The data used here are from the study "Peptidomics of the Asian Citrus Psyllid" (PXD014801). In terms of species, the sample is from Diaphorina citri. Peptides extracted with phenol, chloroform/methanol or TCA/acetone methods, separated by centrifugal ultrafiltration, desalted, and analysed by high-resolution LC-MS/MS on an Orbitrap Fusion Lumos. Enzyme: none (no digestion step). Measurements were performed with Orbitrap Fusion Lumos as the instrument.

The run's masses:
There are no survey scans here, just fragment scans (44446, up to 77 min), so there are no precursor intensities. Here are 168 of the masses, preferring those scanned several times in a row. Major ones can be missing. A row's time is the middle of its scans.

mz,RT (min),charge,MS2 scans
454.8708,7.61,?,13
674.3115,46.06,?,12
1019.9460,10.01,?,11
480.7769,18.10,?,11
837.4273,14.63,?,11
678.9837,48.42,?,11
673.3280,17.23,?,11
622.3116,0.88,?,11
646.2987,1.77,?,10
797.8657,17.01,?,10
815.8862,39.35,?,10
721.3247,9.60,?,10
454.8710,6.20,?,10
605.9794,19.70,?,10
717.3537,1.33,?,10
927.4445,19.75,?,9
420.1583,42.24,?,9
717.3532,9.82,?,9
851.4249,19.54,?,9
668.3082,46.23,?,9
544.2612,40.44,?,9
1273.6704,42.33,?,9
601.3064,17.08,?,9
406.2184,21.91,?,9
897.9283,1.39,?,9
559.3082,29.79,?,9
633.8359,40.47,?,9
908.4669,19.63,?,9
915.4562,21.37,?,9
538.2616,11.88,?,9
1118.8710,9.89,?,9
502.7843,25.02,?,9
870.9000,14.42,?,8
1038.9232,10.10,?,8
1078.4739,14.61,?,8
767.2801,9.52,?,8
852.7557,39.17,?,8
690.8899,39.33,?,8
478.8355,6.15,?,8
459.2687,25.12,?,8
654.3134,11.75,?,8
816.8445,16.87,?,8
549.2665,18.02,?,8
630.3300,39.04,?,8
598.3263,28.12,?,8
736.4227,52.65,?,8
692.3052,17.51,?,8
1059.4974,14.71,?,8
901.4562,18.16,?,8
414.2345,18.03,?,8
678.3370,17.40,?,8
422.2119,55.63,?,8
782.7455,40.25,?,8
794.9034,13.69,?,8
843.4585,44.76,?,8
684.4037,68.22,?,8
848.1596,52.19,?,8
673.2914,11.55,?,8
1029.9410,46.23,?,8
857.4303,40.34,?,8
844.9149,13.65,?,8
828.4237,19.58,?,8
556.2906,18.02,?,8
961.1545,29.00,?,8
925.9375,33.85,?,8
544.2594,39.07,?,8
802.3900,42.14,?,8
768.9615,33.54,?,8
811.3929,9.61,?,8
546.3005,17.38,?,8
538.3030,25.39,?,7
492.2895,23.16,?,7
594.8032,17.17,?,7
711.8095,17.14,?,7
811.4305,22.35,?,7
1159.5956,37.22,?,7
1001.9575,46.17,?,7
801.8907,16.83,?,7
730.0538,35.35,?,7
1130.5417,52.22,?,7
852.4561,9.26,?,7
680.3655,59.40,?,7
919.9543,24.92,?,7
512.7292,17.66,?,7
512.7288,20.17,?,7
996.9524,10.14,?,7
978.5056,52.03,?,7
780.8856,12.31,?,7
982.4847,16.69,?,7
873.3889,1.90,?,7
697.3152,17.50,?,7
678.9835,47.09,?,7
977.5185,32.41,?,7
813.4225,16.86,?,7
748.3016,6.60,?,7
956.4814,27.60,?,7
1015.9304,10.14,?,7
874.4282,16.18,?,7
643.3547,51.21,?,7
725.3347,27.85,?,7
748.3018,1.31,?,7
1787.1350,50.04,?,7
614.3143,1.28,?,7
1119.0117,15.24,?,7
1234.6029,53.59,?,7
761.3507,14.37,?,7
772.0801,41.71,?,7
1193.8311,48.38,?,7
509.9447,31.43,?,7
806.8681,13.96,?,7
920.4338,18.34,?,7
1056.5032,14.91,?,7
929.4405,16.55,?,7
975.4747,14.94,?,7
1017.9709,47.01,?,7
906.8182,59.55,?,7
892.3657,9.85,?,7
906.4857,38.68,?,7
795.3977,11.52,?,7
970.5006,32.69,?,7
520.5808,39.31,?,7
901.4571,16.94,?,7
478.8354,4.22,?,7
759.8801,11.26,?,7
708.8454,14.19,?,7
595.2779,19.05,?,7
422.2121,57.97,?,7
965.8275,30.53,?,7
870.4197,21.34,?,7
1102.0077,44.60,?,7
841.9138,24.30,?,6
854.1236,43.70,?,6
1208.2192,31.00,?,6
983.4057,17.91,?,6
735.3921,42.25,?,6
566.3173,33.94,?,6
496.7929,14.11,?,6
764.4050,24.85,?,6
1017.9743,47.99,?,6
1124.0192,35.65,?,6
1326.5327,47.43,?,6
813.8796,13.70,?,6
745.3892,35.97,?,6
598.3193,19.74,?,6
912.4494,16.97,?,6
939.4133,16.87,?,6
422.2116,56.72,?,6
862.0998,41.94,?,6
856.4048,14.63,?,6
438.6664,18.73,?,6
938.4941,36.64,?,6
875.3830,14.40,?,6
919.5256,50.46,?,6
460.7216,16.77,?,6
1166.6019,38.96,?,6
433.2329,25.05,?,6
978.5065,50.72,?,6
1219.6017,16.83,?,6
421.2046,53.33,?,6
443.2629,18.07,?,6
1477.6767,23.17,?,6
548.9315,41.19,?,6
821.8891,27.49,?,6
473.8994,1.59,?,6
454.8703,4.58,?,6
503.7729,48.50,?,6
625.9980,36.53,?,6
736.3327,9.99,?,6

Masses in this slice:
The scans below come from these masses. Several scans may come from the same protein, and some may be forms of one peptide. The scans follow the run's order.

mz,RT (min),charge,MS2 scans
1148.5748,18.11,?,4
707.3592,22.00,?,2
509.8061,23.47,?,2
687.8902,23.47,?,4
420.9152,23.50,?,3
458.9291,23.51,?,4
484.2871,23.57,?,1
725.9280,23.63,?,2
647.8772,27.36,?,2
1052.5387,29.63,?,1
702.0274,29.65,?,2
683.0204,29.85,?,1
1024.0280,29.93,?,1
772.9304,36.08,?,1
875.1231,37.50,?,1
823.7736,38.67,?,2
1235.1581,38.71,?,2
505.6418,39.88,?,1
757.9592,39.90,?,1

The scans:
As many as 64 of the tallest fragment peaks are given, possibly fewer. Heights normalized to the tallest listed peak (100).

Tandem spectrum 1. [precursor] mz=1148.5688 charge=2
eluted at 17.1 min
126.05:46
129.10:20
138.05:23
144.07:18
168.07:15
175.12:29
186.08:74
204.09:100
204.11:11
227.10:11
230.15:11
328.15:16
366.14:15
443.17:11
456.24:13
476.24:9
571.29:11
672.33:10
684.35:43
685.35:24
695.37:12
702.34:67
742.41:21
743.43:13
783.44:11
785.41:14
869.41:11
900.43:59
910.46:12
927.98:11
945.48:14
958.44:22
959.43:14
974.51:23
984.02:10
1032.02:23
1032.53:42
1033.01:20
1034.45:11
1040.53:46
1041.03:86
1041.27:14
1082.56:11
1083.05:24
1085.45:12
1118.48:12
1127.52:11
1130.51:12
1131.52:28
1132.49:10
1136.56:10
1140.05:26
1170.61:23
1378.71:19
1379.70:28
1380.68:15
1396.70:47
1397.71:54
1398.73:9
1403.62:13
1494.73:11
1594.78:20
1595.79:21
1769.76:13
Candidates, best first: {"TDPETKIDPEPKKDPETNKN": 0.99}
Source protein: Protein TsetseEP-like (LOC103519155, A0A1S3DI99)
Fragment ions: 476.24 -> y_4, 702.34 -> y_6, 945.48 -> y_8, 1170.61 -> y_10, 1396.70 -> y_12, 1040.53 -> y_18++, 443.17 -> b_4, 672.33 -> b_6, 785.41 -> b_7, 900.43 -> b_8, 1594.78 -> b_14, 1082.56 -> b_19++, 1378.71 -> y_12-H2O, 1379.70 -> y_12-NH3, 1494.73 -> y_13-NH3, 1032.02 -> y_18-NH3++, 1140.05 -> precursor-NH3++, 328.15 -> internal PET, 456.24 -> internal PETK, 684.35 -> internal PETKID, 1032.53 -> y_18-NH3++ 13C, 1041.03 -> y_18++ 13C, 1397.71 -> y_12 13C, 1595.79 -> b_14 13C

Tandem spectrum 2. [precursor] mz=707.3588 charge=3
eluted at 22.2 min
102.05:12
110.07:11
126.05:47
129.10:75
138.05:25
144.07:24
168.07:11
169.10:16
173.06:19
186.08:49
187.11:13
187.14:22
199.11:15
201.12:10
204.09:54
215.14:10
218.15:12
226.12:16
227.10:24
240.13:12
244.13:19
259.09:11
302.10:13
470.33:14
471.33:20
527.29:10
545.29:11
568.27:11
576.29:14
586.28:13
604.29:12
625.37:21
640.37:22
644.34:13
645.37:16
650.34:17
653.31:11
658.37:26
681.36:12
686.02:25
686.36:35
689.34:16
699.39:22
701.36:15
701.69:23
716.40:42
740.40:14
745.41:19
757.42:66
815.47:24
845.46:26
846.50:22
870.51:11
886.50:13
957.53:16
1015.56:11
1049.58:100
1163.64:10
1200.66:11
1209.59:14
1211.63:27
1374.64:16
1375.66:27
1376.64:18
Candidates, best first: {"GDEETVKKAM[Oxidation]EAVANQGKAK": 0.99}
Source protein: phosphoglycerate mutase (2,3-diphosphoglycerate-dependent) (LOC113467714, A0A3Q0IUE3)
Fragment ions: 218.15 -> y_2, 645.37 -> y_6, 716.40 -> y_7, 815.47 -> y_8, 886.50 -> y_9, 1015.56 -> y_10, 681.36 -> y_13++, 745.41 -> y_14++, 845.46 -> y_16++, 173.06 -> b_2, 302.10 -> b_3, 653.31 -> b_12++, 129.10 -> y_1-H2O, 201.12 -> y_2-NH3, 686.02 -> precursor-CH4SO+++, 701.36 -> precursor-H2O+++, 701.69 -> precursor-NH3+++, 102.05 -> Imm-E, 686.36 -> precursor-CH4SO+++ 13C

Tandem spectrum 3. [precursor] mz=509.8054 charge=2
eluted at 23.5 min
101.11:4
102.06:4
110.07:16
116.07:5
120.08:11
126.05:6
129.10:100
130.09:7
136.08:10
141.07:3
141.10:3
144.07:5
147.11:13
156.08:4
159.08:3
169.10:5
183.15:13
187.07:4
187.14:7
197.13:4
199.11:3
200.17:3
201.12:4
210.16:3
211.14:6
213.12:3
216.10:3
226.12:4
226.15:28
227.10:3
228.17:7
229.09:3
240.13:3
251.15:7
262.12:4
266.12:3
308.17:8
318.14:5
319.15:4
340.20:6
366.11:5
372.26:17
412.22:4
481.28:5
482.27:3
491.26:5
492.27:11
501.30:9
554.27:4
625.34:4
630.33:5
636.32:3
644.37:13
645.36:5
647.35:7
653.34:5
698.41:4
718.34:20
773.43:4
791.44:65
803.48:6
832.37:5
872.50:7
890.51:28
Candidates, best first: {"KVFGTNPKK": 0.95}
Source protein: Probable 4-coumarate--CoA ligase 1 (LOC103505627, A0A3Q0IPY3)
Fragment ions: 147.11 -> y_1, 372.26 -> y_3, 644.37 -> y_6, 791.44 -> y_7, 890.51 -> y_8, 228.17 -> b_2, 647.35 -> b_6, 872.50 -> b_8, 129.10 -> y_1-H2O, 130.09 -> y_1-NH3, 773.43 -> y_7-H2O, 210.16 -> b_2-H2O, 211.14 -> b_2-NH3, 630.33 -> b_6-NH3, 101.11 -> a_1, 200.17 -> a_2, 501.30 -> precursor-NH3++, 340.20 -> internal NPK, 120.08 -> Imm-F

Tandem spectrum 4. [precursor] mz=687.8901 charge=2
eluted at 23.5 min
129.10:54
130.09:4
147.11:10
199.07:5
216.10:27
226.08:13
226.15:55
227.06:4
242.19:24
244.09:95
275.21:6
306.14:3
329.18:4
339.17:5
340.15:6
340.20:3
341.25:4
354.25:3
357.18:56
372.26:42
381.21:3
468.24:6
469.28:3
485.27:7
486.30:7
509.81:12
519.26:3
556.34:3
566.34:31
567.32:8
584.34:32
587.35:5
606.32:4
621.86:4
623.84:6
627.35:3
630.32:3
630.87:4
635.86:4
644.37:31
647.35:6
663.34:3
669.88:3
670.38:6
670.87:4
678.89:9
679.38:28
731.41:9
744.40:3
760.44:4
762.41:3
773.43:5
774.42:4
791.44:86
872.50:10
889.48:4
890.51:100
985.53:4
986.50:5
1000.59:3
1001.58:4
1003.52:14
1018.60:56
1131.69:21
Compared with scan 3, the neutral mass is about 356.17 Da heavier. The peaks in common include that scan's y_1, y_3, y_6, y_7 and y_8. Moved by the same mass: that scan's b_2 to 584.34 (b_5 here), b_6 to 1003.52 (b_9 here).
Candidates, best first: {"NELKVFGTNPKK": 0.99}
Source protein: Probable 4-coumarate--CoA ligase 1 (LOC103505627, A0A3Q0IPY3)
Fragment ions: 147.11 -> y_1, 275.21 -> y_2, 372.26 -> y_3, 486.30 -> y_4, 587.35 -> y_5, 644.37 -> y_6, 791.44 -> y_7, 890.51 -> y_8, 1018.60 -> y_9, 509.81 -> y_9++, 1131.69 -> y_10, 566.34 -> y_10++, 630.87 -> y_11++, 244.09 -> b_2, 357.18 -> b_3, 485.27 -> b_4, 584.34 -> b_5, 731.41 -> b_6, 889.48 -> b_8, 1003.52 -> b_9, 129.10 -> y_1-H2O, 130.09 -> y_1-NH3, 354.25 -> y_3-H2O, 469.28 -> y_4-NH3, 627.35 -> y_6-NH3, 773.43 -> y_7-H2O, 774.42 -> y_7-NH3, 872.50 -> y_8-H2O, 1000.59 -> y_9-H2O, 1001.58 -> y_9-NH3, 621.86 -> y_11-H2O++, 226.08 -> b_2-H2O, 227.06 -> b_2-NH3, 339.17 -> b_3-H2O, 340.15 -> b_3-NH3, 468.24 -> b_4-NH3, 567.32 -> b_5-NH3, 986.50 -> b_9-NH3, 606.32 -> b_11-NH3++, 216.10 -> a_2, 329.18 -> a_3, 556.34 -> a_5, 678.89 -> precursor-H2O++, 679.38 -> precursor-NH3++, 226.15 -> internal PK, 242.19 -> internal LK, 306.14 -> internal FGT, 340.20 -> internal NPK, 341.25 -> internal LKV

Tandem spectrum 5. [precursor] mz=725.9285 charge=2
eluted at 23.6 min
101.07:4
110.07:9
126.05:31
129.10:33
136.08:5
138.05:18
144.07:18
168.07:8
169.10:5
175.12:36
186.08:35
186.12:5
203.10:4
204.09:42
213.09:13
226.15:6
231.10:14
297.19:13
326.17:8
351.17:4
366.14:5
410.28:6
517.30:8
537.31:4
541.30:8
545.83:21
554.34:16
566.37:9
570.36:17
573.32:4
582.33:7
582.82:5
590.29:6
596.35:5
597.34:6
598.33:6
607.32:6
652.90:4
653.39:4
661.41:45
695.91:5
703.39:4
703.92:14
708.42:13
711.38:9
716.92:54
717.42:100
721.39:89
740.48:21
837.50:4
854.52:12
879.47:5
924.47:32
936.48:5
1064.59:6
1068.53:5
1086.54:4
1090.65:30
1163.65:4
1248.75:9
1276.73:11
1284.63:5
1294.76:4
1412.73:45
Candidates, best first: {"ETIPRNPAGKVLR": 0.99}
Source protein: Probable 4-coumarate--CoA ligase 1 (LOC103505627, A0A3Q0IPY3)
Fragment ions: 175.12 -> y_1, 740.48 -> y_7, 854.52 -> y_8, 554.34 -> y_10++, 661.41 -> y_12++, 231.10 -> b_2, 597.34 -> b_5, 711.38 -> b_6, 879.47 -> b_8, 936.48 -> b_9, 1064.59 -> b_10, 1163.65 -> b_11, 582.33 -> b_11++, 1276.73 -> b_12, 837.50 -> y_8-NH3, 1090.65 -> y_10-NH3, 545.83 -> y_10-NH3++, 652.90 -> y_12-NH3++, 213.09 -> b_2-H2O, 326.17 -> b_3-H2O, 573.32 -> b_11-H2O++, 203.10 -> a_2, 1248.75 -> a_12, 716.92 -> precursor-H2O++, 717.42 -> precursor-NH3++, 169.10 -> internal PA, 186.12 -> internal GK, 566.37 -> internal PAGKVL

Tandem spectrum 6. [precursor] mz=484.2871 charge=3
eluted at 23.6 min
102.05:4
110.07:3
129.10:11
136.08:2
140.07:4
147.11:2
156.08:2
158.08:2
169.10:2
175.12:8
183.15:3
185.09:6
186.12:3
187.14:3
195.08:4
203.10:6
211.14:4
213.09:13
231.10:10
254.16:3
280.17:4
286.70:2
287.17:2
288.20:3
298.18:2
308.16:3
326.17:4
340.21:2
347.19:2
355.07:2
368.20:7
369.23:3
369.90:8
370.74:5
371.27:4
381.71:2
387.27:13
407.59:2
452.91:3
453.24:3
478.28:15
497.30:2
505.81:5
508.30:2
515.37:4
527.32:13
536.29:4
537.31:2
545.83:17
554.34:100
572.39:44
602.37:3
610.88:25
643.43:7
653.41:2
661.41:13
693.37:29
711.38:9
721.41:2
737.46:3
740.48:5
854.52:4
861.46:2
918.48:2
Same neutral mass as scan 5, at another charge and at about the same time. The peaks in common include that scan's b_2, b_6, y_1, y_7, y_8, y_10++ and y_12++.
Candidates, best first: {"ETIPRNPAGKVLR": 0.99}
Source protein: Probable 4-coumarate--CoA ligase 1 (LOC103505627, A0A3Q0IPY3)
Fragment ions: 175.12 -> y_1, 288.20 -> y_2, 387.27 -> y_3, 515.37 -> y_4, 572.39 -> y_5, 286.70 -> y_5++, 643.43 -> y_6, 740.48 -> y_7, 370.74 -> y_7++, 854.52 -> y_8, 505.81 -> y_9++, 554.34 -> y_10++, 369.90 -> y_10+++, 610.88 -> y_11++, 407.59 -> y_11+++, 661.41 -> y_12++, 231.10 -> b_2, 711.38 -> b_6, 497.30 -> y_9-NH3++, 545.83 -> y_10-NH3++, 602.37 -> y_11-NH3++, 213.09 -> b_2-H2O, 326.17 -> b_3-H2O, 693.37 -> b_6-H2O, 347.19 -> b_6-H2O++, 861.46 -> b_8-H2O, 918.48 -> b_9-H2O, 102.05 -> a_1, 203.10 -> a_2, 478.28 -> precursor-H2O+++, 169.10 -> internal PA, 183.15 -> internal IP-CO, 186.12 -> internal GK, 211.14 -> internal IP, 254.16 -> internal PR, 368.20 -> internal PRN, 536.29 -> internal PRNPA

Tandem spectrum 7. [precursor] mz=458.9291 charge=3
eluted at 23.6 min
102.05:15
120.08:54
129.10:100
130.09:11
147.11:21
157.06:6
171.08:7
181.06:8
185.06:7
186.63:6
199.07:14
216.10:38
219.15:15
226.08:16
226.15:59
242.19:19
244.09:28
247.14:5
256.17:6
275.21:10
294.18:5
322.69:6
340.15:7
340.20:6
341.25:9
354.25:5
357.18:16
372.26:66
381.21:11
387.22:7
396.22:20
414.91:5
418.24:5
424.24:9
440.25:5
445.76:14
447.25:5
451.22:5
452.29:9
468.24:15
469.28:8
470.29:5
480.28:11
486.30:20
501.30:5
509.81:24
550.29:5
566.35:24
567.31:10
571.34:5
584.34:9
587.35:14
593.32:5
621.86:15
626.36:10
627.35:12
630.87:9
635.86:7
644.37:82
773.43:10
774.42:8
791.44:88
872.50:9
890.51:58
The same neutral mass as scan 4, at another charge and at about the same time. Shared peaks include that scan's y_4, y_5, y_6, y_7, y_8, y_9++, y_10++ and y_11++.
Candidates, best first: {"NELKVFGTNPKK": 0.99}
Source protein: Probable 4-coumarate--CoA ligase 1 (LOC103505627, A0A3Q0IPY3)
Fragment ions: 147.11 -> y_1, 275.21 -> y_2, 372.26 -> y_3, 186.63 -> y_3++, 486.30 -> y_4, 587.35 -> y_5, 294.18 -> y_5++, 644.37 -> y_6, 322.69 -> y_6++, 791.44 -> y_7, 396.22 -> y_7++, 890.51 -> y_8, 445.76 -> y_8++, 509.81 -> y_9++, 566.35 -> y_10++, 630.87 -> y_11++, 244.09 -> b_2, 357.18 -> b_3, 584.34 -> b_5, 129.10 -> y_1-H2O, 130.09 -> y_1-NH3, 354.25 -> y_3-H2O, 469.28 -> y_4-NH3, 626.36 -> y_6-H2O, 627.35 -> y_6-NH3, 773.43 -> y_7-H2O, 387.22 -> y_7-H2O++, 872.50 -> y_8-H2O, 621.86 -> y_11-H2O++, 226.08 -> b_2-H2O, 340.15 -> b_3-NH3, 468.24 -> b_4-NH3, 567.31 -> b_5-NH3, 216.10 -> a_2, 219.15 -> internal VF-CO, 226.15 -> internal PK, 242.19 -> internal LK, 247.14 -> internal VF, 340.20 -> internal NPK, 341.25 -> internal LKV, 470.29 -> internal ELKV, 102.05 -> Imm-E, 120.08 -> Imm-F

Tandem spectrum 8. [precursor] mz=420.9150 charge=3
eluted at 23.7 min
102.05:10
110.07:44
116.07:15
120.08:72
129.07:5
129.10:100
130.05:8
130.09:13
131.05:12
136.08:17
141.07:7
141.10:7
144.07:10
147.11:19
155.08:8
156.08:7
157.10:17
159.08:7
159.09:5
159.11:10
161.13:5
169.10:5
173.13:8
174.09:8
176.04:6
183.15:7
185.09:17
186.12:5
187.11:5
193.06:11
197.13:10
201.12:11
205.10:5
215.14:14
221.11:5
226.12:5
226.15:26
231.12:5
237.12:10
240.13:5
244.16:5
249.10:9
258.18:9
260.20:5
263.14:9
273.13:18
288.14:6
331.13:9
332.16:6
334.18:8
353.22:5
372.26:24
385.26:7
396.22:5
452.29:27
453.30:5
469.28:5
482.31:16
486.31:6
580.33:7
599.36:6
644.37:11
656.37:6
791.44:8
Relative to scan 7, the neutral mass is about 114.04 Da lighter. Recurring here: that scan's y_1, y_3, y_4, y_6, y_7 and y_7++.
Candidates, best first: {"ELKVFGTNPKK": 0.98}
Source protein: Probable 4-coumarate--CoA ligase 1 (LOC103505627, A0A3Q0IPY3)
Fragment ions: 147.11 -> y_1, 372.26 -> y_3, 486.31 -> y_4, 644.37 -> y_6, 791.44 -> y_7, 396.22 -> y_7++, 129.10 -> y_1-H2O, 130.09 -> y_1-NH3, 258.18 -> y_2-NH3, 469.28 -> y_4-NH3, 353.22 -> b_3-H2O, 452.29 -> b_4-H2O, 599.36 -> b_5-H2O, 656.37 -> b_6-H2O, 102.05 -> a_1, 215.14 -> a_2, 120.08 -> Imm-F

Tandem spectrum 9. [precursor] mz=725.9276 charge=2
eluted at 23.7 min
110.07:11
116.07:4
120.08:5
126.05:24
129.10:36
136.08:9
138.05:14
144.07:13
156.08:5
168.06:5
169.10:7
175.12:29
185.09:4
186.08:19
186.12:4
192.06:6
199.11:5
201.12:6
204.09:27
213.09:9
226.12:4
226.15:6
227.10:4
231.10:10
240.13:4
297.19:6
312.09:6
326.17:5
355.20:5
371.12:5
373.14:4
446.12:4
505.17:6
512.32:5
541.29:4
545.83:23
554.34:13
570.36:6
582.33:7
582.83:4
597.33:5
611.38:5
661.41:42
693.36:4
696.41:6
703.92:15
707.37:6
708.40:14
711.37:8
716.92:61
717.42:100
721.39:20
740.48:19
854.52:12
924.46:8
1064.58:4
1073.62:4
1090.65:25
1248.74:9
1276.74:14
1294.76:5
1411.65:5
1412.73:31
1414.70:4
The same neutral mass as scan 6, at another charge and at about the same time. Shared peaks include that scan's b_2, b_6, y_1, y_7, y_8, y_10++ and y_12++.
Candidates, best first: {"ETIPRNPAGKVLR": 0.99}
Source protein: Probable 4-coumarate--CoA ligase 1 (LOC103505627, A0A3Q0IPY3)
Fragment ions: 175.12 -> y_1, 740.48 -> y_7, 854.52 -> y_8, 554.34 -> y_10++, 661.41 -> y_12++, 231.10 -> b_2, 597.33 -> b_5, 711.37 -> b_6, 1064.58 -> b_10, 582.33 -> b_11++, 1276.74 -> b_12, 1090.65 -> y_10-NH3, 545.83 -> y_10-NH3++, 213.09 -> b_2-H2O, 326.17 -> b_3-H2O, 693.36 -> b_6-H2O, 1248.74 -> a_12, 716.92 -> precursor-H2O++, 717.42 -> precursor-NH3++, 169.10 -> internal PA, 186.12 -> internal GK, 226.12 -> internal PAG

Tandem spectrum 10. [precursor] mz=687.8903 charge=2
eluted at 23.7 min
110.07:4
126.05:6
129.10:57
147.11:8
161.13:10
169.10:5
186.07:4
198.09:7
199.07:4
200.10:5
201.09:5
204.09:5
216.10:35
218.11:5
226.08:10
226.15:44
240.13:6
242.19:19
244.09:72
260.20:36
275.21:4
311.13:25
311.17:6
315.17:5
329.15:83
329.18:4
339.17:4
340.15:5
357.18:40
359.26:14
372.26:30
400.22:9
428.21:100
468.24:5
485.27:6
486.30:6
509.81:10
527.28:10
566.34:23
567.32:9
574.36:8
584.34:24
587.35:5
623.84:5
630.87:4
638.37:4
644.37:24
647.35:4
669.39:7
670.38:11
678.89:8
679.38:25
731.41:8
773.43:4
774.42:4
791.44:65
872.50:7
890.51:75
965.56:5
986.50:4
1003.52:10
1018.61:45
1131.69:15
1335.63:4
Same precursor as scan 4 and at about the same time. Recurring here: scan 4's y_6, y_7, y_8, y_9, y_9++, y_10, y_10++ and y_11++.
Candidates, best first: {"NELKVFGTNPKK": 0.99}
Source protein: Probable 4-coumarate--CoA ligase 1 (LOC103505627, A0A3Q0IPY3)
Fragment ions: 147.11 -> y_1, 275.21 -> y_2, 372.26 -> y_3, 486.30 -> y_4, 587.35 -> y_5, 644.37 -> y_6, 791.44 -> y_7, 890.51 -> y_8, 1018.61 -> y_9, 509.81 -> y_9++, 1131.69 -> y_10, 566.34 -> y_10++, 630.87 -> y_11++, 244.09 -> b_2, 357.18 -> b_3, 485.27 -> b_4, 584.34 -> b_5, 731.41 -> b_6, 1003.52 -> b_9, 129.10 -> y_1-H2O, 773.43 -> y_7-H2O, 774.42 -> y_7-NH3, 872.50 -> y_8-H2O, 226.08 -> b_2-H2O, 339.17 -> b_3-H2O, 340.15 -> b_3-NH3, 468.24 -> b_4-NH3, 986.50 -> b_9-NH3, 216.10 -> a_2, 329.18 -> a_3, 678.89 -> precursor-H2O++, 679.38 -> precursor-NH3++, 226.15 -> internal PK, 242.19 -> internal LK

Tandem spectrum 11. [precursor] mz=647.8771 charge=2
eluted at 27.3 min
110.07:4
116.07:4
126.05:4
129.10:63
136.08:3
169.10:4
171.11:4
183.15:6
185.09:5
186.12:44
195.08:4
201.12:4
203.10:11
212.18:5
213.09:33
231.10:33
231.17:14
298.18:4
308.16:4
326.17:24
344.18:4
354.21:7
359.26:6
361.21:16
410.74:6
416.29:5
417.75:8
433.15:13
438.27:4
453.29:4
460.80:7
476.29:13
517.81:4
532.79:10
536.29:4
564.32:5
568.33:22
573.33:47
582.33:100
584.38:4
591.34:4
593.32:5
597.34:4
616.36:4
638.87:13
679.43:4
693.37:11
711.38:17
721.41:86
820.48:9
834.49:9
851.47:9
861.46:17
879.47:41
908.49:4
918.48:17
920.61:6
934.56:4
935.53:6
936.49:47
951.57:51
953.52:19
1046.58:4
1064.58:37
Against scan 6, the neutral mass is about 156.10 Da lighter. Recurring here: that scan's b_2 and b_6. Moved by the same mass, divided by the ion's charge: scan 6's y_3 to 231.17 (y_2 here), y_4 to 359.26 (y_3 here), y_5 to 416.29 (y_4 here), y_7 to 584.38 (y_6 here), y_10++ to 476.29 (y_9++ here).
Candidates, best first: {"ETIPRNPAGKVL": 0.99}
Source protein: Probable 4-coumarate--CoA ligase 1 (LOC103505627, A0A3Q0IPY3)
Fragment ions: 231.17 -> y_2, 359.26 -> y_3, 416.29 -> y_4, 584.38 -> y_6, 951.57 -> y_9, 476.29 -> y_9++, 231.10 -> b_2, 344.18 -> b_3, 597.34 -> b_5, 711.38 -> b_6, 879.47 -> b_8, 936.49 -> b_9, 1064.58 -> b_10, 532.79 -> b_10++, 582.33 -> b_11++, 213.09 -> b_2-H2O, 326.17 -> b_3-H2O, 693.37 -> b_6-H2O, 861.46 -> b_8-H2O, 918.48 -> b_9-H2O, 1046.58 -> b_10-H2O, 573.33 -> b_11-H2O++, 203.10 -> a_2, 851.47 -> a_8, 908.49 -> a_9, 638.87 -> precursor-H2O++, 169.10 -> internal PA, 186.12 -> internal GK, 354.21 -> internal PAGK, 536.29 -> internal PRNPA, 593.32 -> internal PRNPAG

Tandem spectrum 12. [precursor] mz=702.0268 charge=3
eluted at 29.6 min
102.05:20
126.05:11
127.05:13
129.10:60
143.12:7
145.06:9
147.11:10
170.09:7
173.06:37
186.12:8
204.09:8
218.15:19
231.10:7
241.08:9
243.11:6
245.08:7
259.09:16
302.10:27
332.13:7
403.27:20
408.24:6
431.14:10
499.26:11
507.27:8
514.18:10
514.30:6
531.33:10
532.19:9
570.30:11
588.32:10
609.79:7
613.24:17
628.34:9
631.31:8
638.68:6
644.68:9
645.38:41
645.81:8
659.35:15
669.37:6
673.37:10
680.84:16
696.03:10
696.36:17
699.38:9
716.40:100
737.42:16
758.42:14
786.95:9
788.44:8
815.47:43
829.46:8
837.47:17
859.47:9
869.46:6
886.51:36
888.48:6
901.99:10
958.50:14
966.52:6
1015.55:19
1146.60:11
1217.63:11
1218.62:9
Compared with scan 2, this peptide measures about 16.00 Da lighter. Recurring here: scan 2's b_2, b_3, y_2, y_7, y_8, y_9 and y_10. Shifted by that mass, divided by the ion's charge: scan 2's y_13++ to 673.37, y_14++ to 737.42, y_16++ to 837.47.
Candidates, best first: {"GDEETVKKAMEAVANQGKAK": 0.99}
Source protein: phosphoglycerate mutase (2,3-diphosphoglycerate-dependent) (LOC113467714, A0A3Q0IUE3)
Fragment ions: 147.11 -> y_1, 218.15 -> y_2, 403.27 -> y_4, 716.40 -> y_7, 815.47 -> y_8, 408.24 -> y_8++, 886.51 -> y_9, 1015.55 -> y_10, 1146.60 -> y_11, 1217.63 -> y_12, 673.37 -> y_13++, 737.42 -> y_14++, 786.95 -> y_15++, 837.47 -> y_16++, 901.99 -> y_17++, 966.52 -> y_18++, 644.68 -> y_18+++, 173.06 -> b_2, 302.10 -> b_3, 431.14 -> b_4, 532.19 -> b_5, 609.79 -> b_11++, 129.10 -> y_1-H2O, 514.30 -> y_5-NH3, 628.34 -> y_6-NH3, 699.38 -> y_7-NH3, 514.18 -> b_5-H2O, 613.24 -> b_6-H2O, 145.06 -> a_2, 696.03 -> precursor-H2O+++, 696.36 -> precursor-NH3+++, 186.12 -> internal GK, 231.10 -> internal ET, 241.08 -> internal EE-H2O, 243.11 -> internal NQ, 245.08 -> internal DE, 259.09 -> internal EE, 332.13 -> internal AME, 102.05 -> Imm-E

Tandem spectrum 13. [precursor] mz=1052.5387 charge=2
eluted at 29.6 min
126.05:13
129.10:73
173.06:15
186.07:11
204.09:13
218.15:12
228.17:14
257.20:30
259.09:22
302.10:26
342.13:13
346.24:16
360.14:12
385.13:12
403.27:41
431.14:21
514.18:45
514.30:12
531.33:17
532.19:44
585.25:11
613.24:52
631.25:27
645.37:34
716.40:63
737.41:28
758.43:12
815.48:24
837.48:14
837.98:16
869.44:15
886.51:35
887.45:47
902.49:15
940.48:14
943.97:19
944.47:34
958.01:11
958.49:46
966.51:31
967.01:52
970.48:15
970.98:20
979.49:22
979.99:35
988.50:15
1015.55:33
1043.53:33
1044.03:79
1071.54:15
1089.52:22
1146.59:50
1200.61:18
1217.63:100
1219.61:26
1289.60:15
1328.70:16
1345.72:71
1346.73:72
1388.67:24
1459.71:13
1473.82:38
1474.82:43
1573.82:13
The same neutral mass as scan 12, at another charge and at about the same time. Shared peaks include scan 12's y_7, y_9, y_10, y_11, y_12, y_14++, y_16++ and y_18++.
Candidates, best first: {"GDEETVKKAMEAVANQGKAK": 0.99}
Source protein: phosphoglycerate mutase (2,3-diphosphoglycerate-dependent) (LOC113467714, A0A3Q0IUE3)
Fragment ions: 218.15 -> y_2, 346.24 -> y_3, 403.27 -> y_4, 531.33 -> y_5, 645.37 -> y_6, 716.40 -> y_7, 886.51 -> y_9, 1015.55 -> y_10, 1146.59 -> y_11, 1217.63 -> y_12, 1345.72 -> y_13, 1473.82 -> y_14, 737.41 -> y_14++, 837.48 -> y_16++, 966.51 -> y_18++, 173.06 -> b_2, 302.10 -> b_3, 431.14 -> b_4, 532.19 -> b_5, 631.25 -> b_6, 887.45 -> b_8, 958.49 -> b_9, 1089.52 -> b_10, 1289.60 -> b_12, 1388.67 -> b_13, 1459.71 -> b_14, 943.97 -> b_18++, 979.49 -> b_19++, 129.10 -> y_1-H2O, 514.30 -> y_5-NH3, 1200.61 -> y_12-NH3, 1328.70 -> y_13-NH3, 514.18 -> b_5-H2O, 613.24 -> b_6-H2O, 869.44 -> b_8-H2O, 940.48 -> b_9-H2O, 970.48 -> b_19-H2O++, 970.98 -> b_19-NH3++, 1043.53 -> precursor-H2O++, 1044.03 -> precursor-NH3++, 228.17 -> internal VK, 257.20 -> internal KK, 259.09 -> internal EE, 342.13 -> internal EET-H2O, 360.14 -> internal EET, 837.98 -> y_16++ 13C, 944.47 -> b_18++ 13C, 967.01 -> y_18++ 13C, 979.99 -> b_19++ 13C, 1346.73 -> y_13 13C, 1474.82 -> y_14 13C

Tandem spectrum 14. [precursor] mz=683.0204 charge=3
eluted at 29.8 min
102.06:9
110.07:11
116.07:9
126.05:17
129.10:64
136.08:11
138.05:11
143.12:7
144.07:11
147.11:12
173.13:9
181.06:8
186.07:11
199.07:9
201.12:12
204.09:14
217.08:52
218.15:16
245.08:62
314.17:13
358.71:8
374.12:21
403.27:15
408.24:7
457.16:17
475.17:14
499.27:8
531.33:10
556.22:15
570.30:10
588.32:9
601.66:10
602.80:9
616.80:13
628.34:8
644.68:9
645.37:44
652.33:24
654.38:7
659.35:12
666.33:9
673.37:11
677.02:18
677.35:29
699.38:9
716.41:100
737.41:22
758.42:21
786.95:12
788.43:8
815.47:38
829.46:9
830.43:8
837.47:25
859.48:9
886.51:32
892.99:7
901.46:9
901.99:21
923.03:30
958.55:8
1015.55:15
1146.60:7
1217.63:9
Relative to scan 12, this peptide measures about 57.02 Da lighter. Recurring here: scan 12's y_11, y_12, y_13++, y_14++, y_15++, y_16++, y_17++ and y_18+++. Moved by the same mass: that scan's b_3 to 245.08 (b_2 here), b_4 to 374.12 (b_3 here), b_5 to 475.17 (b_4 here).
Candidates, best first: {"DEETVKKAMEAVANQGKAK": 0.99}
Source protein: phosphoglycerate mutase (2,3-diphosphoglycerate-dependent) (LOC113467714, A0A3Q0IUE3)
Fragment ions: 147.11 -> y_1, 218.15 -> y_2, 403.27 -> y_4, 645.37 -> y_6, 716.41 -> y_7, 358.71 -> y_7++, 815.47 -> y_8, 408.24 -> y_8++, 886.51 -> y_9, 1015.55 -> y_10, 1146.60 -> y_11, 1217.63 -> y_12, 673.37 -> y_13++, 737.41 -> y_14++, 786.95 -> y_15++, 837.47 -> y_16++, 901.99 -> y_17++, 601.66 -> y_17+++, 644.68 -> y_18+++, 245.08 -> b_2, 374.12 -> b_3, 475.17 -> b_4, 830.43 -> b_7, 901.46 -> b_8, 616.80 -> b_11++, 666.33 -> b_12++, 129.10 -> y_1-H2O, 201.12 -> y_2-NH3, 628.34 -> y_6-NH3, 699.38 -> y_7-NH3, 892.99 -> y_17-H2O++, 457.16 -> b_4-H2O, 556.22 -> b_5-H2O, 217.08 -> a_2, 677.02 -> precursor-H2O+++, 677.35 -> precursor-NH3+++, 102.06 -> Imm-E

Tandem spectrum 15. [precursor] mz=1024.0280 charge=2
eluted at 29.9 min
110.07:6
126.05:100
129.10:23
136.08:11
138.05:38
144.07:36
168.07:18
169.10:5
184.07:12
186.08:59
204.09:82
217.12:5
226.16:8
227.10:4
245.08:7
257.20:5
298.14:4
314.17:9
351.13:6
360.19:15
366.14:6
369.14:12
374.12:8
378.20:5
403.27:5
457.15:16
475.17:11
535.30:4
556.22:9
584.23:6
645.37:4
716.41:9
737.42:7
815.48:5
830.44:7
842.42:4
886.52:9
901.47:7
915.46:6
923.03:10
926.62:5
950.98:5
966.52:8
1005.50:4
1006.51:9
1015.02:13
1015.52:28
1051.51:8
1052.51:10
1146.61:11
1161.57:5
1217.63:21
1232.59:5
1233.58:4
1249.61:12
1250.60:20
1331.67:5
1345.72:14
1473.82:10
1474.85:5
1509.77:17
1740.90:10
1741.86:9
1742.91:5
The same neutral mass as scan 14, in a different charge state and at about the same time. The peaks in common include scan 14's y_4, y_6, y_7, y_8, y_9, y_11, y_12 and y_14++.
Candidates, best first: {"DEETVKKAMEAVANQGKAK": 0.99}
Source protein: phosphoglycerate mutase (2,3-diphosphoglycerate-dependent) (LOC113467714, A0A3Q0IUE3)
Fragment ions: 403.27 -> y_4, 645.37 -> y_6, 716.41 -> y_7, 815.48 -> y_8, 886.52 -> y_9, 1146.61 -> y_11, 1217.63 -> y_12, 1345.72 -> y_13, 1473.82 -> y_14, 737.42 -> y_14++, 966.52 -> y_18++, 245.08 -> b_2, 374.12 -> b_3, 475.17 -> b_4, 830.44 -> b_7, 901.47 -> b_8, 1232.59 -> b_11, 1331.67 -> b_12, 915.46 -> b_17++, 950.98 -> b_18++, 129.10 -> y_1-H2O, 457.15 -> b_4-H2O, 556.22 -> b_5-H2O, 1015.02 -> precursor-H2O++, 1015.52 -> precursor-NH3++

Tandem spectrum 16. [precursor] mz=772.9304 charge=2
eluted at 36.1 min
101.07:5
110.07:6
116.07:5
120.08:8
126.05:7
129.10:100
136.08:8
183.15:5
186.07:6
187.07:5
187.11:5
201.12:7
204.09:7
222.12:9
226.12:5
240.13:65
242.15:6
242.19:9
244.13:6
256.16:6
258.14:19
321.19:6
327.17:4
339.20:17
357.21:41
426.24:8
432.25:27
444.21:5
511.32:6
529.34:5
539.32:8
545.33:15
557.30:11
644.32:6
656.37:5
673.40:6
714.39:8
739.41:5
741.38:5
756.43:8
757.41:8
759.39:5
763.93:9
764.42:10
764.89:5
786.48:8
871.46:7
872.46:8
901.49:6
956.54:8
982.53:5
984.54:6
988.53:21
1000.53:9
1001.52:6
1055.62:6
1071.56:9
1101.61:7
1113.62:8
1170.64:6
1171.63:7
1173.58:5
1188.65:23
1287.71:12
Candidates, best first: {"EKVSISDLQLKADV": 0.99}
Source protein: Anamorsin homolog (LOC103509926, A0A3Q0IYZ8)
Fragment ions: 432.25 -> y_4, 545.33 -> y_5, 673.40 -> y_6, 786.48 -> y_7, 901.49 -> y_8, 988.53 -> y_9, 1101.61 -> y_10, 1188.65 -> y_11, 1287.71 -> y_12, 258.14 -> b_2, 357.21 -> b_3, 759.39 -> b_7, 872.46 -> b_8, 1000.53 -> b_9, 1113.62 -> b_10, 714.39 -> b_13++, 656.37 -> y_6-NH3, 1170.64 -> y_11-H2O, 1171.63 -> y_11-NH3, 240.13 -> b_2-H2O, 339.20 -> b_3-H2O, 426.24 -> b_4-H2O, 539.32 -> b_5-H2O, 741.38 -> b_7-H2O, 982.53 -> b_9-H2O, 763.93 -> precursor-H2O++, 764.42 -> precursor-NH3++, 187.07 -> internal AD, 187.11 -> internal VS, 201.12 -> internal SI, 242.15 -> internal LQ, 242.19 -> internal LK, 444.21 -> internal SDLQ, 101.07 -> Imm-Q

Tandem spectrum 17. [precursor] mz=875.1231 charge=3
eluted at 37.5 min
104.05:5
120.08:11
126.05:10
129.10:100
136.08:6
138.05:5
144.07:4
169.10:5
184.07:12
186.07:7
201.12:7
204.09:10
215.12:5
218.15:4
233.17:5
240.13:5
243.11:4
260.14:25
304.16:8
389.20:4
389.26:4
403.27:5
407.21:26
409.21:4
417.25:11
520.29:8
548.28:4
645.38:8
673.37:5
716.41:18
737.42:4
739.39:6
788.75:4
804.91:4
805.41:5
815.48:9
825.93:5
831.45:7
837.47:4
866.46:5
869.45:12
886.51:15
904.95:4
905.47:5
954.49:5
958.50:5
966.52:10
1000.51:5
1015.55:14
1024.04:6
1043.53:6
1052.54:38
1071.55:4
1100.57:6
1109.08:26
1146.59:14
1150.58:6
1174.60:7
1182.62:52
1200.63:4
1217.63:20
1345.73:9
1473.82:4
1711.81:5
Relative to scan 13, the neutral mass is about 519.28 Da heavier. The peaks in common include scan 13's y_10, y_11, y_12, y_13, y_14, y_14++, y_16++ and y_18++.
Candidates, best first: {"MKFLGDEETVKKAMEAVANQGKAK": 0.99}
Source protein: phosphoglycerate mutase (2,3-diphosphoglycerate-dependent) (LOC113467714, A0A3Q0IUE3)
Fragment ions: 218.15 -> y_2, 403.27 -> y_4, 645.38 -> y_6, 716.41 -> y_7, 815.48 -> y_8, 886.51 -> y_9, 1015.55 -> y_10, 1146.59 -> y_11, 1217.63 -> y_12, 1345.73 -> y_13, 673.37 -> y_13++, 1473.82 -> y_14, 737.42 -> y_14++, 837.47 -> y_16++, 966.52 -> y_18++, 1024.04 -> y_19++, 1052.54 -> y_20++, 1109.08 -> y_21++, 1182.62 -> y_22++, 788.75 -> y_22+++, 260.14 -> b_2, 407.21 -> b_3, 520.29 -> b_4, 739.39 -> b_13++, 804.91 -> b_14++, 904.95 -> b_16++, 954.49 -> b_17++, 129.10 -> y_1-H2O, 201.12 -> y_2-NH3, 1200.63 -> y_12-NH3, 1043.53 -> y_20-H2O++, 1100.57 -> y_21-NH3++, 243.11 -> b_2-NH3, 389.20 -> b_3-H2O, 869.45 -> precursor-NH3+++, 389.26 -> internal KFL, 104.05 -> Imm-M, 120.08 -> Imm-F, 805.41 -> b_14++ 13C

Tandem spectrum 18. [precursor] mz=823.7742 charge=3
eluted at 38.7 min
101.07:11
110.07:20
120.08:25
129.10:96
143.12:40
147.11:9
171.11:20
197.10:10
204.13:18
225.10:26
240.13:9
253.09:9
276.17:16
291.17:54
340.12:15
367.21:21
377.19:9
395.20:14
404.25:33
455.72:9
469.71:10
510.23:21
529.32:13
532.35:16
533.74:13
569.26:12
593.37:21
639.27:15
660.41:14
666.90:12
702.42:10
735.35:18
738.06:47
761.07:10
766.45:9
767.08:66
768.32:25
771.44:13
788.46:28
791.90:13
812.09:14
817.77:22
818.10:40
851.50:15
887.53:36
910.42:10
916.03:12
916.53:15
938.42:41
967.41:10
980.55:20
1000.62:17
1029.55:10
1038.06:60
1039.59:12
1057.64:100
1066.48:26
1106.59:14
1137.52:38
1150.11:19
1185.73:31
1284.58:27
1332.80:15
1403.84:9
Candidates, best first: {"GISHDEEGLQAFKGLVQQKLSGK": 0.99}
Source protein: Glutathione S-transferase 1 (LOC103512792, A0A1S4EFV7)
Fragment ions: 147.11 -> y_1, 204.13 -> y_2, 291.17 -> y_3, 404.25 -> y_4, 532.35 -> y_5, 660.41 -> y_6, 788.46 -> y_7, 887.53 -> y_8, 1000.62 -> y_9, 1057.64 -> y_10, 529.32 -> y_10++, 1185.73 -> y_11, 593.37 -> y_11++, 1332.80 -> y_12, 666.90 -> y_12++, 1403.84 -> y_13, 702.42 -> y_13++, 766.45 -> y_14++, 851.50 -> y_16++, 916.03 -> y_17++, 980.55 -> y_18++, 1038.06 -> y_19++, 1106.59 -> y_20++, 738.06 -> y_20+++, 1150.11 -> y_21++, 767.08 -> y_21+++, 171.11 -> b_2, 395.20 -> b_4, 510.23 -> b_5, 639.27 -> b_6, 768.32 -> b_7, 938.42 -> b_9, 469.71 -> b_9++, 1066.48 -> b_10, 533.74 -> b_10++, 1137.52 -> b_11, 569.26 -> b_11++, 1284.58 -> b_12, 735.35 -> b_14++, 791.90 -> b_15++, 129.10 -> y_1-H2O, 771.44 -> y_7-NH3, 1029.55 -> y_19-NH3++, 240.13 -> b_3-H2O, 377.19 -> b_4-H2O, 143.12 -> a_2, 367.21 -> a_4, 910.42 -> a_9, 817.77 -> precursor-H2O+++, 818.10 -> precursor-NH3+++, 197.10 -> internal SH-CO, 225.10 -> internal SH, 253.09 -> internal HD, 276.17 -> internal FK, 340.12 -> internal SHD, 101.07 -> Imm-Q, 110.07 -> Imm-H, 120.08 -> Imm-F, 916.53 -> y_17++ 13C

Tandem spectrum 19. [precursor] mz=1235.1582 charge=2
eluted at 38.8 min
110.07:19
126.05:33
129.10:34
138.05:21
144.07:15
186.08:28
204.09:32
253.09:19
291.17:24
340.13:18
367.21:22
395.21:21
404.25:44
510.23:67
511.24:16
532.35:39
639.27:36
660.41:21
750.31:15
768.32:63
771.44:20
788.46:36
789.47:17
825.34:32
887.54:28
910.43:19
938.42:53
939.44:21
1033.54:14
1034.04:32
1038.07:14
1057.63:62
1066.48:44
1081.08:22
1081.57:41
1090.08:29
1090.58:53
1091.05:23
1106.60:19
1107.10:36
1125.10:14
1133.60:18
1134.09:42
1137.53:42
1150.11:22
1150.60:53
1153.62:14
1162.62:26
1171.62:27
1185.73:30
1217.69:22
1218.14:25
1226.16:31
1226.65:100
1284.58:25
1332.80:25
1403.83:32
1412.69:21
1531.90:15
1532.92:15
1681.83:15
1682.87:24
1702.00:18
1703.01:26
Same neutral mass as scan 18, in a different charge state and at about the same time. Shared peaks include scan 18's y_8, y_10, y_11, y_12, y_13, y_19++, y_20++ and y_21++.
Candidates, best first: {"GISHDEEGLQAFKGLVQQKLSGK": 0.99}
Source protein: Glutathione S-transferase 1 (LOC103512792, A0A1S4EFV7)
Fragment ions: 291.17 -> y_3, 404.25 -> y_4, 532.35 -> y_5, 660.41 -> y_6, 788.46 -> y_7, 887.54 -> y_8, 1057.63 -> y_10, 1185.73 -> y_11, 1332.80 -> y_12, 1403.83 -> y_13, 1531.90 -> y_14, 1702.00 -> y_16, 1038.07 -> y_19++, 1106.60 -> y_20++, 1150.11 -> y_21++, 395.21 -> b_4, 510.23 -> b_5, 639.27 -> b_6, 768.32 -> b_7, 825.34 -> b_8, 938.42 -> b_9, 1066.48 -> b_10, 1137.53 -> b_11, 1284.58 -> b_12, 1412.69 -> b_13, 1681.83 -> b_16, 1033.54 -> b_19++, 1090.08 -> b_20++, 1133.60 -> b_21++, 129.10 -> y_1-H2O, 771.44 -> y_7-NH3, 750.31 -> b_7-H2O, 1081.08 -> b_20-H2O++, 1081.57 -> b_20-NH3++, 1125.10 -> b_21-NH3++, 367.21 -> a_4, 1226.16 -> precursor-H2O++, 1226.65 -> precursor-NH3++, 253.09 -> internal HD, 340.13 -> internal SHD, 110.07 -> Imm-H, 1034.04 -> b_19++ 13C, 1090.58 -> b_20++ 13C, 1107.10 -> y_20++ 13C, 1134.09 -> b_21++ 13C, 1150.60 -> y_21++ 13C, 1703.01 -> y_16 13C

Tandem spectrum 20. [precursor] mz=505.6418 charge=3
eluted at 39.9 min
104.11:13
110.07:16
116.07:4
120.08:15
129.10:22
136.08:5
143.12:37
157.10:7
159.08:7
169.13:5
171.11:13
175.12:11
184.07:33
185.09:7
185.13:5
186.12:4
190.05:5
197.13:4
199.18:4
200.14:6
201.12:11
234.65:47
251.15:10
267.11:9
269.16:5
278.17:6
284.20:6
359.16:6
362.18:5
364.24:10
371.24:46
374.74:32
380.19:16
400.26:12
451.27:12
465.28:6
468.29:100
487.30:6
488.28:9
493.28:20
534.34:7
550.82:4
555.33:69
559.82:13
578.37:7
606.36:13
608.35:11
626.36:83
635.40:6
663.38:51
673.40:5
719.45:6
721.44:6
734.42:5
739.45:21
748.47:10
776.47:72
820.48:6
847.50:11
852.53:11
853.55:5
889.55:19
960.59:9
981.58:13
Candidates, best first: {"GLILHEIIASPPVR": 0.99}
Source protein: Glutathione S-transferase 1 (LOC103512792, A0A1S4EFV7)
Fragment ions: 175.12 -> y_1, 371.24 -> y_3, 186.12 -> y_3++, 468.29 -> y_4, 234.65 -> y_4++, 555.33 -> y_5, 278.17 -> y_5++, 626.36 -> y_6, 739.45 -> y_7, 852.53 -> y_8, 981.58 -> y_9, 559.82 -> y_10++, 171.11 -> b_2, 284.20 -> b_3, 534.34 -> b_5, 663.38 -> b_6, 776.47 -> b_7, 889.55 -> b_8, 960.59 -> b_9, 451.27 -> y_4-NH3, 269.16 -> y_5-H2O++, 608.35 -> y_6-H2O, 550.82 -> y_10-H2O++, 143.12 -> a_2, 748.47 -> a_7, 157.10 -> internal SP-CO, 159.08 -> internal AS, 169.13 -> internal PV-CO, 185.09 -> internal SP, 185.13 -> internal IA, 197.13 -> internal PV, 251.15 -> internal LH, 267.11 -> internal HE, 362.18 -> internal LHE-H2O, 364.24 -> internal ILH, 380.19 -> internal LHE, 493.28 -> internal ILHE, 110.07 -> Imm-H

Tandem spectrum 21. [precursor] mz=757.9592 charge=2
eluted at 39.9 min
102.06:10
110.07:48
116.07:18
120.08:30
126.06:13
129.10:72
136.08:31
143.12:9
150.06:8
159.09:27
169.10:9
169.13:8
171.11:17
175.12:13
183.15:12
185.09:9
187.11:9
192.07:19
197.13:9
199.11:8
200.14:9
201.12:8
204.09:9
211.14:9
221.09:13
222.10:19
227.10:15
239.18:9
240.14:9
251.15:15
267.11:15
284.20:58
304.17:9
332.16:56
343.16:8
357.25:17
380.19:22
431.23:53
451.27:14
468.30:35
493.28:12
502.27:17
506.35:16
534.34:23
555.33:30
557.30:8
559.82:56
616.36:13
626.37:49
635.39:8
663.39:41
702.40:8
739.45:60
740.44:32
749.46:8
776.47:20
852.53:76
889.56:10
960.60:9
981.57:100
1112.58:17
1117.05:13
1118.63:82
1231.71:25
Same neutral mass as scan 20, at another charge and at about the same time. The peaks in common include that scan's y_1, y_4, y_5, y_6, y_7, y_8, y_9 and y_10++.
Candidates, best first: {"GLILHEIIASPPVR": 0.99}
Source protein: Glutathione S-transferase 1 (LOC103512792, A0A1S4EFV7)
Fragment ions: 175.12 -> y_1, 468.30 -> y_4, 555.33 -> y_5, 626.37 -> y_6, 739.45 -> y_7, 852.53 -> y_8, 981.57 -> y_9, 1118.63 -> y_10, 559.82 -> y_10++, 1231.71 -> y_11, 616.36 -> y_11++, 171.11 -> b_2, 284.20 -> b_3, 534.34 -> b_5, 663.39 -> b_6, 776.47 -> b_7, 889.56 -> b_8, 960.60 -> b_9, 451.27 -> y_4-NH3, 143.12 -> a_2, 506.35 -> a_5, 635.39 -> a_6, 749.46 -> precursor-NH3++, 169.13 -> internal PV-CO, 185.09 -> internal SP, 197.13 -> internal PV, 251.15 -> internal LH, 267.11 -> internal HE, 380.19 -> internal LHE, 493.28 -> internal ILHE, 102.06 -> Imm-E, 110.07 -> Imm-H

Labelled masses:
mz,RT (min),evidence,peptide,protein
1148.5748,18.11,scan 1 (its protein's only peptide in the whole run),TDPETKIDPEPKKDPETNKN,Protein TsetseEP-like (A0A1S3DI99) (rests on one peptide)
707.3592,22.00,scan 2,GDEETVKKAM[Oxidation]EAVANQGKAK,"phosphoglycerate mutase (2,3-diphosphoglycerate-dependent) (A0A3Q0IUE3)"
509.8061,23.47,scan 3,KVFGTNPKK,Probable 4-coumarate--CoA ligase 1 (A0A3Q0IPY3)
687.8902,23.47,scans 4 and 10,NELKVFGTNPKK,Probable 4-coumarate--CoA ligase 1 (A0A3Q0IPY3)
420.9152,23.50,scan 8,ELKVFGTNPKK,Probable 4-coumarate--CoA ligase 1 (A0A3Q0IPY3)
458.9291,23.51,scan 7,NELKVFGTNPKK,Probable 4-coumarate--CoA ligase 1 (A0A3Q0IPY3)
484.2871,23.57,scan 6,ETIPRNPAGKVLR,Probable 4-coumarate--CoA ligase 1 (A0A3Q0IPY3)
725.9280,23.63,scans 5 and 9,ETIPRNPAGKVLR,Probable 4-coumarate--CoA ligase 1 (A0A3Q0IPY3)
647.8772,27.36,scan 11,ETIPRNPAGKVL,Probable 4-coumarate--CoA ligase 1 (A0A3Q0IPY3)
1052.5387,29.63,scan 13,GDEETVKKAMEAVANQGKAK,"phosphoglycerate mutase (2,3-diphosphoglycerate-dependent) (A0A3Q0IUE3)"
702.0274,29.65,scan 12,GDEETVKKAMEAVANQGKAK,"phosphoglycerate mutase (2,3-diphosphoglycerate-dependent) (A0A3Q0IUE3)"
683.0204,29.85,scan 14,DEETVKKAMEAVANQGKAK,"phosphoglycerate mutase (2,3-diphosphoglycerate-dependent) (A0A3Q0IUE3)"
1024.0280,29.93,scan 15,DEETVKKAMEAVANQGKAK,"phosphoglycerate mutase (2,3-diphosphoglycerate-dependent) (A0A3Q0IUE3)"
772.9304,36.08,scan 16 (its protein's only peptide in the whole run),EKVSISDLQLKADV,Anamorsin homolog (A0A3Q0IYZ8) (rests on one peptide)
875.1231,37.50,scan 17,MKFLGDEETVKKAMEAVANQGKAK,"phosphoglycerate mutase (2,3-diphosphoglycerate-dependent) (A0A3Q0IUE3)"
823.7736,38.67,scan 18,GISHDEEGLQAFKGLVQQKLSGK,Glutathione S-transferase 1 (A0A1S4EFV7)
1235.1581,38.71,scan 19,GISHDEEGLQAFKGLVQQKLSGK,Glutathione S-transferase 1 (A0A1S4EFV7)
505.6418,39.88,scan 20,GLILHEIIASPPVR,Glutathione S-transferase 1 (A0A1S4EFV7)
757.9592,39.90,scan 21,GLILHEIIASPPVR,Glutathione S-transferase 1 (A0A1S4EFV7)

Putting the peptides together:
- Scans 2, 12, 13, 14, 15 and 17: 3 peptides of phosphoglycerate mutase (2,3-diphosphoglycerate-dependent) (LOC113467714, A0A3Q0IUE3). These scans cover residues 79-102 of its 102 residues.
- Scans 3, 4, 5, 6, 7, 8, 9, 10 and 11: 5 peptides of Probable 4-coumarate--CoA ligase 1 (LOC103505627, A0A3Q0IPY3). These scans cover residues 422-446 of its 446 residues.
- Scans 18, 19, 20 and 21: 2 peptides of Glutathione S-transferase 1 (LOC103512792, A0A1S4EFV7). These scans cover residues 2-15 and 195-217 of its 217 residues.